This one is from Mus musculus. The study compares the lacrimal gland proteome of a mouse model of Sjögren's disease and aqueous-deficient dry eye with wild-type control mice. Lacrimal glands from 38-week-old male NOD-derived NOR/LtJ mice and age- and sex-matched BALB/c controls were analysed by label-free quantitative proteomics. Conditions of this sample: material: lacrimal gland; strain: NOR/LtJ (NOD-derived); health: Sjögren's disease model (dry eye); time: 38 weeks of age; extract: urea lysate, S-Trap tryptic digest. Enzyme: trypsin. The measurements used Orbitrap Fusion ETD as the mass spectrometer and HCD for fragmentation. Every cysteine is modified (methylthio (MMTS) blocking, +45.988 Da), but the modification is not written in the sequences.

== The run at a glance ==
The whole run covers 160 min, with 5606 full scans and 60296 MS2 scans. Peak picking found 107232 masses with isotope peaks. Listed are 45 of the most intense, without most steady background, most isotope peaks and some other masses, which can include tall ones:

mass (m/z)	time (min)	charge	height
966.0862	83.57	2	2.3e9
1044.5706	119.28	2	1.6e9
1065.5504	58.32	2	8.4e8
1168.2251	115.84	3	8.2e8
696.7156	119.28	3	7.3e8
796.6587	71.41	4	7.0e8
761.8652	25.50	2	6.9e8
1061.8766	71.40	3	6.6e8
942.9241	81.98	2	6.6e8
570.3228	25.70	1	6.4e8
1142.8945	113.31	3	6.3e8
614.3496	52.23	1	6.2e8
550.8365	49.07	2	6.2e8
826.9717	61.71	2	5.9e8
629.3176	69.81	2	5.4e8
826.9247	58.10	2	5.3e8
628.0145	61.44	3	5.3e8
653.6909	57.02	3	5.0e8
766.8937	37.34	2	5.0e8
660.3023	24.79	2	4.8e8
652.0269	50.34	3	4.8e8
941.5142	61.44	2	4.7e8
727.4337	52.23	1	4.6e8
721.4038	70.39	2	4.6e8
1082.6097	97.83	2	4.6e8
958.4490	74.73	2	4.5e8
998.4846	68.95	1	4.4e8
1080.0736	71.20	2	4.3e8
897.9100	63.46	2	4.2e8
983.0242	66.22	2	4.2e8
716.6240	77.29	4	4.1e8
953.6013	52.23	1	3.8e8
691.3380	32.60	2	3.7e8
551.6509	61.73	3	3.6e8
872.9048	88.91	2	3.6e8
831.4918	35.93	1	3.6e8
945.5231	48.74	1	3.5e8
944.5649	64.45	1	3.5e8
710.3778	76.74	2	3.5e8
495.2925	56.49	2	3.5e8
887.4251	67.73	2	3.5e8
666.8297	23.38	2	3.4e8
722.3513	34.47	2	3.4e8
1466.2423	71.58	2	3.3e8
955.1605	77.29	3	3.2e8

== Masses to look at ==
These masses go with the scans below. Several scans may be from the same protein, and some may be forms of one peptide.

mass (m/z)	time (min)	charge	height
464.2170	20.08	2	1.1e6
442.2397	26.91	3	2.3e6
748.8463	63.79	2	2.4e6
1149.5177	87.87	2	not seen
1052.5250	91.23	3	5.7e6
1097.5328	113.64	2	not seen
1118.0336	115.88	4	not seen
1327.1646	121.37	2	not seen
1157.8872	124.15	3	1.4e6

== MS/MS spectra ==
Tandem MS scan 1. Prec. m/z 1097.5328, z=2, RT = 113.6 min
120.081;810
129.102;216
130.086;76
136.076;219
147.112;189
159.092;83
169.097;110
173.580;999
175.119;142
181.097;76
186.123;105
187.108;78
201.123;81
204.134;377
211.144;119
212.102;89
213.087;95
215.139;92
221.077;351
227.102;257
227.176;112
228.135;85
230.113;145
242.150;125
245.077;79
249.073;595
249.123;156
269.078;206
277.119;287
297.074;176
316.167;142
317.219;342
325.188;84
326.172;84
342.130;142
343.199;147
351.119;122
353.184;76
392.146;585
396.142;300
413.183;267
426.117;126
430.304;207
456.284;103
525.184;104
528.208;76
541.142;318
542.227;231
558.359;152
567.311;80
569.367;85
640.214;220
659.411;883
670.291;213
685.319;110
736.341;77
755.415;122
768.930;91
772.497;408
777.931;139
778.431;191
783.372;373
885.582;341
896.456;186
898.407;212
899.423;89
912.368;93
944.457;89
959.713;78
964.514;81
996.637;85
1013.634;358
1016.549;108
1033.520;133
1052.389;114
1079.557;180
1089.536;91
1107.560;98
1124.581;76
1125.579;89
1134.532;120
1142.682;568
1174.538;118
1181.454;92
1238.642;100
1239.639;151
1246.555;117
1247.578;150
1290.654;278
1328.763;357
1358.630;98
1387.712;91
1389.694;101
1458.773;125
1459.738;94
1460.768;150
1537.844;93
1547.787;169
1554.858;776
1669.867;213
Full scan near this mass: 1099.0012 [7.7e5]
Shortlist: {"VCFEDPEWEQLITQLLGK": 0.99}
Source protein: Myb-binding protein 1A (Mybbp1a, Q7TPV4)
Peak labels: y1 = 147.11, y2 = 204.13, y3 = 317.22, y4 = 430.30, y5 = 558.36, y6 = 659.41, y7 = 772.50, y8 = 885.58, y9 = 1013.63, y10 = 1142.68, y11 = 1328.76, y13 = 1554.86, y13²⁺ = 777.93, y14 = 1669.87, b2 = 249.07, b3 = 396.14, b4 = 525.18, b5 = 640.21, b8 = 1052.39, y1-H2O = 129.10, y1-NH3 = 130.09, y2-H2O = 186.12, y2-NH3 = 187.11, y13-NH3 = 1537.84, y13-H2O²⁺ = 768.93, a2 = 221.08, internal-TQ-H2O = 212.10, internal-DP = 213.09, internal-IT = 215.14, internal-PE = 227.10, internal-LI = 227.18, internal-TQ = 230.11, internal-QL = 242.15, internal-ED = 245.08, internal-FE-CO = 249.12, internal-CF-CO = 269.08, internal-FE = 277.12, internal-CF = 297.07, internal-ITQ-H2O = 325.19, internal-EDP = 342.13, internal-ITQ = 343.20, internal-FED = 392.15, internal-PEW = 413.18, internal-CFE = 426.12, internal-QLIT = 456.28, internal-DPEW = 528.21, internal-CFED = 541.14, internal-PEWE = 542.23, internal-PEWEQL = 783.37, immonium F = 120.08, immonium W = 159.09, y13²⁺ M+1 = 778.43

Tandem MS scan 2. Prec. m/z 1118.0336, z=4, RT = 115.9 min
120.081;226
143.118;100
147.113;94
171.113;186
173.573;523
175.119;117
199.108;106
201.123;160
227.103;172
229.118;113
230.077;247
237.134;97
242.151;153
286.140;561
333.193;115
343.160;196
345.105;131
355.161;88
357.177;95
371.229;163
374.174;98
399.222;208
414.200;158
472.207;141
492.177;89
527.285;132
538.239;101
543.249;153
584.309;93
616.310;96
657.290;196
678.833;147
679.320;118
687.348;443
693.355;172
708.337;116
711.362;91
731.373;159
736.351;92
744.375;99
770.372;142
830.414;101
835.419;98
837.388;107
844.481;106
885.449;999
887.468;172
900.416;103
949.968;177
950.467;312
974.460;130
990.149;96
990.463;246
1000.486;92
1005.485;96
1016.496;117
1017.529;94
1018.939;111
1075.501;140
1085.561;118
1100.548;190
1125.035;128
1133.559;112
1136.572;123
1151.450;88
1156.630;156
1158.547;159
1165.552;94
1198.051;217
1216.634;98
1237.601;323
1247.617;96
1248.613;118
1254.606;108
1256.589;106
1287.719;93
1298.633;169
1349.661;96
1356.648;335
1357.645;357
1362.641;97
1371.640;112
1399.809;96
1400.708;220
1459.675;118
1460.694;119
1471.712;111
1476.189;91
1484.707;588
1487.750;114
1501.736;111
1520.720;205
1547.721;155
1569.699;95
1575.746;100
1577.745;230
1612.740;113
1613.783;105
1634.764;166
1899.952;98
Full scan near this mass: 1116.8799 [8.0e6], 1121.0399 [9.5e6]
Shortlist: {"GLDLQGFLNDLENAPEFSIFVLHACAHNPTGTDPTPEQWK isolated at M+1": 0.70, "GLDLQGFLN(deam)DLENAPEFSIFVLHACAHNPTGTDPTPEQWK": 0.10, "GLDLQGFLNDLEN(deam)APEFSIFVLHACAHNPTGTDPTPEQWK": 0.10}
Deamidation and a 13C precursor both add about 1 Da.
Source protein: Aspartate aminotransferase, cytoplasmic (Got1, P05201)
Peak labels under the best match: y1 = 147.11, y2 = 333.19, y5 = 687.35, y7 = 885.45, y8 = 1000.49, y10 = 1158.55, y12 = 1356.65, y12²⁺ = 678.83, y21²⁺ = 1198.05, y22²⁺ = 1254.61, y24²⁺ = 1371.64, y26²⁺ = 1484.71, y26³⁺ = 990.15, b2 = 171.11, b3 = 286.14, b4 = 399.22, b5 = 527.29, b6 = 584.31, b7 = 731.37, y6-H2O = 770.37, y24-H2O²⁺ = 1362.64, y26-NH3²⁺ = 1476.19, b12-NH3 = 1298.63, b28-H2O²⁺ = 1547.72, a2 = 143.12, a4 = 371.23, internal-LND = 343.16, internal-PEQ = 355.16, internal-DLQ = 357.18, internal-PEF = 374.17, internal-DLQG = 414.20, internal-NDLE = 472.21, immonium F = 120.08, y12 M+1 = 1357.65

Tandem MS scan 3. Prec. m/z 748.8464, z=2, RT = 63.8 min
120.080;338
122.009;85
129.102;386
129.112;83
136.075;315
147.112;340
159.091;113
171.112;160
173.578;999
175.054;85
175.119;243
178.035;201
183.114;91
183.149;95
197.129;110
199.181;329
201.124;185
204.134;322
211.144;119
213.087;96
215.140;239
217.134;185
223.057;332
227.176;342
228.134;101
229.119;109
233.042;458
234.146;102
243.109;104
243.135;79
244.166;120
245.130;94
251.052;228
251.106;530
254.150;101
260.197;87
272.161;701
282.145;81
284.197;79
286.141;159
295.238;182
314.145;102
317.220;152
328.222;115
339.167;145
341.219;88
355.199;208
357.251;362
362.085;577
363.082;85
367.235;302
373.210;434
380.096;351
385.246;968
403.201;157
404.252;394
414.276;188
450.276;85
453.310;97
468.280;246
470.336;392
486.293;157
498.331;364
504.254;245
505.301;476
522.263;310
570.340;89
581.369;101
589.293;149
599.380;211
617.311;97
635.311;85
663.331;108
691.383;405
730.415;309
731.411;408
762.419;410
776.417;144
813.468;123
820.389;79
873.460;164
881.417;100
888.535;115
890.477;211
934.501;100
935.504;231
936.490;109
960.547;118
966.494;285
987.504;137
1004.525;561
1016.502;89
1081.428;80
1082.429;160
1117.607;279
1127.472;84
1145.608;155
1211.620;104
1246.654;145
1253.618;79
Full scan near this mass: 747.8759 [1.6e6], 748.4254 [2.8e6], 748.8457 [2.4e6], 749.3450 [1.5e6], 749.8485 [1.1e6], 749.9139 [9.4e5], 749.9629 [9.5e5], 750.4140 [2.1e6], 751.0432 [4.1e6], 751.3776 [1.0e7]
Shortlist: {"CTELNQAWTSLGK": 0.99}
Source protein: Spectrin alpha chain, non-erythrocytic 1 (Sptan1, P16546)
Peak labels: y1 = 147.11, y2 = 204.13, y3 = 317.22, y4 = 404.25, y5 = 505.30, y6 = 691.38, y7 = 762.42, y8 = 890.48, y9 = 1004.53, y10 = 1117.61, y11 = 1246.65, b2 = 251.05, b3 = 380.10, y1-H2O = 129.10, y8-NH3 = 873.46, y9-NH3 = 987.50, b2-H2O = 233.04, b3-H2O = 362.09, a1 = 122.01, a2 = 223.06, internal-NQA = 314.15, immonium W = 159.09

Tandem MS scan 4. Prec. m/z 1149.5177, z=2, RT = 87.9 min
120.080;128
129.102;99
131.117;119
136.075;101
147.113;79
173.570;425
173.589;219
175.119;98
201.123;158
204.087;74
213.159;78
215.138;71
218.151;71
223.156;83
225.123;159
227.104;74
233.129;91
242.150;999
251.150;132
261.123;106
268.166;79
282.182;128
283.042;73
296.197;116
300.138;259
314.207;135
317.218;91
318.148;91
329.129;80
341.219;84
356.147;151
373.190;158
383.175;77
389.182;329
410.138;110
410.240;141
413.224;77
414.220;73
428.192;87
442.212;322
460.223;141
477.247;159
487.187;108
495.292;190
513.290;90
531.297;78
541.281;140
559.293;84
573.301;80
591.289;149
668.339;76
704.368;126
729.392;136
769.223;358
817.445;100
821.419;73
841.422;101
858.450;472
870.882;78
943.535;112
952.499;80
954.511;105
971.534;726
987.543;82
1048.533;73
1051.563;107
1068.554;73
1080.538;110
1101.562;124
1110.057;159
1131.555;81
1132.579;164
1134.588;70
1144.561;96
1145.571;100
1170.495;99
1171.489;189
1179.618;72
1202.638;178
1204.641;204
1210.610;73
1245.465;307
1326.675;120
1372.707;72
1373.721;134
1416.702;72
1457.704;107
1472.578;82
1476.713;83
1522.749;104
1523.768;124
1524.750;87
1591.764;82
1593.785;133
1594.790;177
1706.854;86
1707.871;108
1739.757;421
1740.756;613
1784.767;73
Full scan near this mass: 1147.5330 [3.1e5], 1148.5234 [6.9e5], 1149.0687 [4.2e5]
Shortlist: {"LQMSVPGILNPHEIPEEMCD": 0.90}
Source protein: Exportin-1 (Xpo1, Q6P5F9)
Peak labels: y2 = 283.04, y6 = 769.22, y10 = 1245.47, y12 = 1472.58, y15 = 1739.76, b2 = 242.15, b3 = 373.19, b4 = 460.22, b5 = 559.29, b2-NH3 = 225.12, b4-H2O = 442.21, b5-H2O = 541.28, a5 = 531.30, internal-PGI = 268.17, internal-MSV-H2O = 300.14, internal-MSV = 318.15, internal-ILN = 341.22, internal-PEE = 356.15, internal-PHEI = 477.25, internal-PEEM = 487.19, internal-PGILN = 495.29, y15 M+1 = 1740.76
Probably mixed in: TTPYQIACGISQGLADNTVVAK [z=2] - y1 = 147.11, y2 = 218.15, y3 = 317.22, y8 = 817.45, y10 = 987.54, y12 = 1202.64

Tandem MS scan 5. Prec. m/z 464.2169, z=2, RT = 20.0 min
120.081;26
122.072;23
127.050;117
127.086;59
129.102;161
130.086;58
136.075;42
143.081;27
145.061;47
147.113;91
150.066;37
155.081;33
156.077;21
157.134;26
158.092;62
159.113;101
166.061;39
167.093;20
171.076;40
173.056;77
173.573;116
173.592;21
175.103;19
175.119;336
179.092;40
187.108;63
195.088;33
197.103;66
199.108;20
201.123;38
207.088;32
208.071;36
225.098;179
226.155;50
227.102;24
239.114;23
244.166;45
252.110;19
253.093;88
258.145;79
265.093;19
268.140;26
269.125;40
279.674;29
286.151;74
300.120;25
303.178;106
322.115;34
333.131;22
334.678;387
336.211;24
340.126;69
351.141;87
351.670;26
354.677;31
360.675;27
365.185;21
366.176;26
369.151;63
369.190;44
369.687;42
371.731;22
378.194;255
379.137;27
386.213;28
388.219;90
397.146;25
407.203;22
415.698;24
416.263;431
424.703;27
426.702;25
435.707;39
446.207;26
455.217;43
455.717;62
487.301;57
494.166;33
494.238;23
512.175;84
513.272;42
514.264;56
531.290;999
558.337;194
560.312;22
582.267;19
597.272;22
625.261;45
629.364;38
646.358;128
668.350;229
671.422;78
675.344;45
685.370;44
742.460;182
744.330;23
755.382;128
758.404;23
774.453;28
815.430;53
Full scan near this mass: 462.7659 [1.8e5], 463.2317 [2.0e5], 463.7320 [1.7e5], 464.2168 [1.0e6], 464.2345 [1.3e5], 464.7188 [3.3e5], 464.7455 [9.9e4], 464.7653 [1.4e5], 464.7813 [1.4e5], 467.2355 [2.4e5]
Shortlist: {"GDSHDLQR": 0.99}
Source protein: Spectrin alpha chain, non-erythrocytic 1 (Sptan1, P16546)
Peak labels: y1 = 175.12, y2 = 303.18, y3 = 416.26, y4 = 531.29, y5 = 668.35, y5²⁺ = 334.68, y6 = 755.38, y6²⁺ = 378.19, y7²⁺ = 435.71, b2 = 173.06, b4 = 397.15, b5 = 512.18, b6 = 625.26, y1-NH3 = 158.09, y2-NH3 = 286.15, y4-NH3 = 514.26, y6-H2O²⁺ = 369.19, y7-H2O²⁺ = 426.70, b4-H2O = 379.14, b5-H2O = 494.17, a2 = 145.06, a4 = 369.15, parent-H2O²⁺ = 455.22, internal-SH-CO = 197.10, internal-SH-H2O = 207.09, internal-SH = 225.10, internal-HD = 253.09, internal-DSH-H2O = 322.12, internal-DSH = 340.13, internal-HDL = 366.18, internal-HDLQ = 494.24

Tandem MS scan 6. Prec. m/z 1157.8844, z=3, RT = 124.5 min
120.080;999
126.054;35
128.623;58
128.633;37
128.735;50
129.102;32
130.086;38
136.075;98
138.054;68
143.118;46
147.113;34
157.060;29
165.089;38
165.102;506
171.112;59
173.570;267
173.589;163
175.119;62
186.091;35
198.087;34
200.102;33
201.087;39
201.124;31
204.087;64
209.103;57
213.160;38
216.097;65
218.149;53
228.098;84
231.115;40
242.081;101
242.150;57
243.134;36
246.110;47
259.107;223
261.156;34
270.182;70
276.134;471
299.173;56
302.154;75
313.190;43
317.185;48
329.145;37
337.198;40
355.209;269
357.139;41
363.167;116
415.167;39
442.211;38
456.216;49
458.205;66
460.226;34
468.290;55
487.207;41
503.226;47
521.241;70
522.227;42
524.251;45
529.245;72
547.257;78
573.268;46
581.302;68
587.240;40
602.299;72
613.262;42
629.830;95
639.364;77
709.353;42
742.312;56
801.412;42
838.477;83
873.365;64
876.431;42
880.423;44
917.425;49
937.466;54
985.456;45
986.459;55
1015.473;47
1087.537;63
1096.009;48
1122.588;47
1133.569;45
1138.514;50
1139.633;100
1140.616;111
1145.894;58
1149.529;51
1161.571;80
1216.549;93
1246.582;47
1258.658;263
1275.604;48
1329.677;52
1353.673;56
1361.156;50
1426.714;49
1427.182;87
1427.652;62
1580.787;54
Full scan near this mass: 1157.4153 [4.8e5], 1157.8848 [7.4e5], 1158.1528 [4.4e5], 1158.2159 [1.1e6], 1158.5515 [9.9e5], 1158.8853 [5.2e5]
Shortlist: unassigned

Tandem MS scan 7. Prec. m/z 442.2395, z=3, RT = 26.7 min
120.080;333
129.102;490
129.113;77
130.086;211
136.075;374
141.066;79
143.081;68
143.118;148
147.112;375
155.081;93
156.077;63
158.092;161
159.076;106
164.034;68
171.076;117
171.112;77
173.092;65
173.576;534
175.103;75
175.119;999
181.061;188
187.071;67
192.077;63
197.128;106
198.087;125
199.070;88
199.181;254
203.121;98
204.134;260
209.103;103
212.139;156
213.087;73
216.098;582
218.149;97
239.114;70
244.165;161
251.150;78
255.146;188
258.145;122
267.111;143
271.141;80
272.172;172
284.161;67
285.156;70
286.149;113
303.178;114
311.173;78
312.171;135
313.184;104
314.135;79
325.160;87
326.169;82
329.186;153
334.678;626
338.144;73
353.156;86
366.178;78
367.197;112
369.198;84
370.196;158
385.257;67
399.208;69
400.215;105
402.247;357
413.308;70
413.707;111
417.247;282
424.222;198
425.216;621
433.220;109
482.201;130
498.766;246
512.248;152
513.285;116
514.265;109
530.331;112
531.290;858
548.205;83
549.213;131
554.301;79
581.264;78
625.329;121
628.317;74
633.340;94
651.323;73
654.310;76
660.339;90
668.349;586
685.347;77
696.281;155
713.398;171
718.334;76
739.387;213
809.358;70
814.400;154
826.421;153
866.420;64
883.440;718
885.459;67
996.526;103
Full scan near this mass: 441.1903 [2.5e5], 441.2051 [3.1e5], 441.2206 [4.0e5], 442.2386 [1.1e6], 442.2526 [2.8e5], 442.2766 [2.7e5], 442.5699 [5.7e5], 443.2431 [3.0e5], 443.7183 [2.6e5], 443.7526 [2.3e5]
Shortlist: {"SQLLGSAHEVQR": 0.90}
Source protein: Spectrin alpha chain, non-erythrocytic 1 (Sptan1, P16546)
Peak labels: y1 = 175.12, y2 = 303.18, y3 = 402.25, y4 = 531.29, y5 = 668.35, y5²⁺ = 334.68, y6 = 739.39, y6²⁺ = 370.20, y7 = 826.42, y8 = 883.44, y9 = 996.53, y9²⁺ = 498.77, b2 = 216.10, b3 = 329.19, y1-NH3 = 158.09, y2-NH3 = 286.15, y4-NH3 = 514.27, y5-NH3 = 651.32, y5-NH3²⁺ = 326.17, y8-NH3 = 866.42, y8-H2O²⁺ = 433.22, b2-H2O = 198.09, b2-NH3 = 199.07, b3-H2O = 311.17, internal-SA-H2O = 141.07, internal-LG-CO = 143.12, internal-SA = 159.08, internal-LG = 171.11, internal-AH = 209.10, internal-HE-CO = 239.11, internal-LGS = 258.15, internal-HE = 267.11, internal-AHE = 338.14, internal-GSAH = 353.16, internal-HEV = 366.18, immonium R = 129.11

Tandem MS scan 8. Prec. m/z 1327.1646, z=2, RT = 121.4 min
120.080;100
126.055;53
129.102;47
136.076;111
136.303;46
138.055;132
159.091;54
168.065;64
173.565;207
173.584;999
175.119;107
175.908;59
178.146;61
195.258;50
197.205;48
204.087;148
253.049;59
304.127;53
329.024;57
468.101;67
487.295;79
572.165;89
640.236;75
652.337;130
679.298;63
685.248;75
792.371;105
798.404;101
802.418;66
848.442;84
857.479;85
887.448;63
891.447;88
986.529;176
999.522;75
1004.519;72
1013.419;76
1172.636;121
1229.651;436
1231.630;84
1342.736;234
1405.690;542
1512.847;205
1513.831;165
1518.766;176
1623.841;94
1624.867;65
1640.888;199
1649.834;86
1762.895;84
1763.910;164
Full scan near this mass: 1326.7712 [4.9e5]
Shortlist: {"YCMQLSQIQGLIGSVEEQLAQLR": 0.99}
Source protein: Keratin, type I cytoskeletal 16 (KRT16, P08779, Homo sapiens) (or a close relative), a common contaminant
Peak labels: y1 = 175.12, y4 = 487.30, y7 = 857.48, y8 = 986.53, y10 = 1172.64, y11 = 1229.65, y12 = 1342.74, y14 = 1512.85, y15 = 1640.89, b4 = 572.17, b5 = 685.25, b8 = 1013.42, y15-NH3 = 1623.84, immonium Y = 136.08

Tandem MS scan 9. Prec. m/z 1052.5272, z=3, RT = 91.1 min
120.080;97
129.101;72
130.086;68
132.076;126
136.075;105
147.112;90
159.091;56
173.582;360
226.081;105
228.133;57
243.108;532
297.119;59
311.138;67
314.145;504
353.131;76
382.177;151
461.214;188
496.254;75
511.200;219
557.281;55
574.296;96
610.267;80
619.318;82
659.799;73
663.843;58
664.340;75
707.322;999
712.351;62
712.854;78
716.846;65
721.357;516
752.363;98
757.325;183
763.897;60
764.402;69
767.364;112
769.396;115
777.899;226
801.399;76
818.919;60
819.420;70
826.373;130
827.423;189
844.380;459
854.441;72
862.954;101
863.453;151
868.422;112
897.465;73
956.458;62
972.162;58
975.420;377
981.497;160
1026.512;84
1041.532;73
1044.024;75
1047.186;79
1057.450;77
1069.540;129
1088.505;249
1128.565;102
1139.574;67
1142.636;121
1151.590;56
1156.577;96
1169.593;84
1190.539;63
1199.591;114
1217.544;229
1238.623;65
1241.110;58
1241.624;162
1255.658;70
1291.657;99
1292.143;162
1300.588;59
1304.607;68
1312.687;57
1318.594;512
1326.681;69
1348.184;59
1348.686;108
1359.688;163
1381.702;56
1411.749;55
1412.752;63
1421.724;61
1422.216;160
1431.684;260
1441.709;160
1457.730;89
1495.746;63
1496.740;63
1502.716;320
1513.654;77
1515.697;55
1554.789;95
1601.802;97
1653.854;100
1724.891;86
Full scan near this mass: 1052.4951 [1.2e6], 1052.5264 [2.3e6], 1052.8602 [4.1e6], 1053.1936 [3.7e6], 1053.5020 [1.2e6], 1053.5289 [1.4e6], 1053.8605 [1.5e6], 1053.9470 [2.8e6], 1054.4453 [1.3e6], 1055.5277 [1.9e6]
Shortlist: {"NQAFLTGSHISVADLVAITELMHPVSAGCK": 0.99}
Source protein: Glutathione S-transferase theta-3 (Gstt3, Q99L20)
Peak labels: y1 = 147.11, y3 = 353.13, y5 = 511.20, y6 = 610.27, y7 = 707.32, y8 = 844.38, y9 = 975.42, y10 = 1088.51, y11 = 1217.54, y12 = 1318.59, y12²⁺ = 659.80, y13 = 1431.68, y14 = 1502.72, y15 = 1601.80, y15²⁺ = 801.40, y20²⁺ = 1044.02, y24²⁺ = 1241.11, y26²⁺ = 1348.18, y27²⁺ = 1421.72, b2 = 243.11, b3 = 314.15, b4 = 461.21, b5 = 574.30, b9 = 956.46, b10 = 1069.54, b11 = 1156.58, b13 = 1326.68, b13²⁺ = 663.84, b14 = 1441.71, b14²⁺ = 721.36, b15 = 1554.79, b15²⁺ = 777.90, b16 = 1653.85, b16²⁺ = 827.42, b17 = 1724.89, b17²⁺ = 862.95, y1-H2O = 129.10, y1-NH3 = 130.09, y8-H2O = 826.37, y12-H2O = 1300.59, b2-NH3 = 226.08, b3-NH3 = 297.12, b12-NH3 = 1238.62, b12-H2O²⁺ = 619.32, b14-H2O²⁺ = 712.35, b16-NH3²⁺ = 818.92, b17-NH3²⁺ = 854.44, b28-NH3²⁺ = 1422.22, immonium F = 120.08, b13²⁺ M+1 = 664.34, b14-H2O²⁺ M+1 = 712.85, b16-NH3²⁺ M+1 = 819.42, b17²⁺ M+1 = 863.45, y26²⁺ M+1 = 1348.69

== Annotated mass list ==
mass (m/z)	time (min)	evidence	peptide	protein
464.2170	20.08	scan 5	GDSHDLQR	Sptan1
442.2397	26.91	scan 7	SQLLGSAHEVQR	Sptan1
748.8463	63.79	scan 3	CTELNQAWTSLGK	Sptan1
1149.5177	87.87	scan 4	LQMSVPGILNPHEIPEEMCD	Xpo1
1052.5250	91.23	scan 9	NQAFLTGSHISVADLVAITELMHPVSAGCK	Gstt3
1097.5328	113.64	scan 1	VCFEDPEWEQLITQLLGK	Mybbp1a
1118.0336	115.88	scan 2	GLDLQGFLNDLENAPEFSIFVLHACAHNPTGTDPTPEQWK isolated at M+1 (uncertain)	Got1
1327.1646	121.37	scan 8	YCMQLSQIQGLIGSVEEQLAQLR	KRT16 of Homo sapiens (or a close relative), a contaminant
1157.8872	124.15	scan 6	no label	-

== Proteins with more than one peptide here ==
- Scans 3, 5 and 7: 3 peptides of Spectrin alpha chain, non-erythrocytic 1 (Sptan1, P16546). These scans cover residues 1226-1237, 1314-1326 and 1336-1343 of its 2472 residues.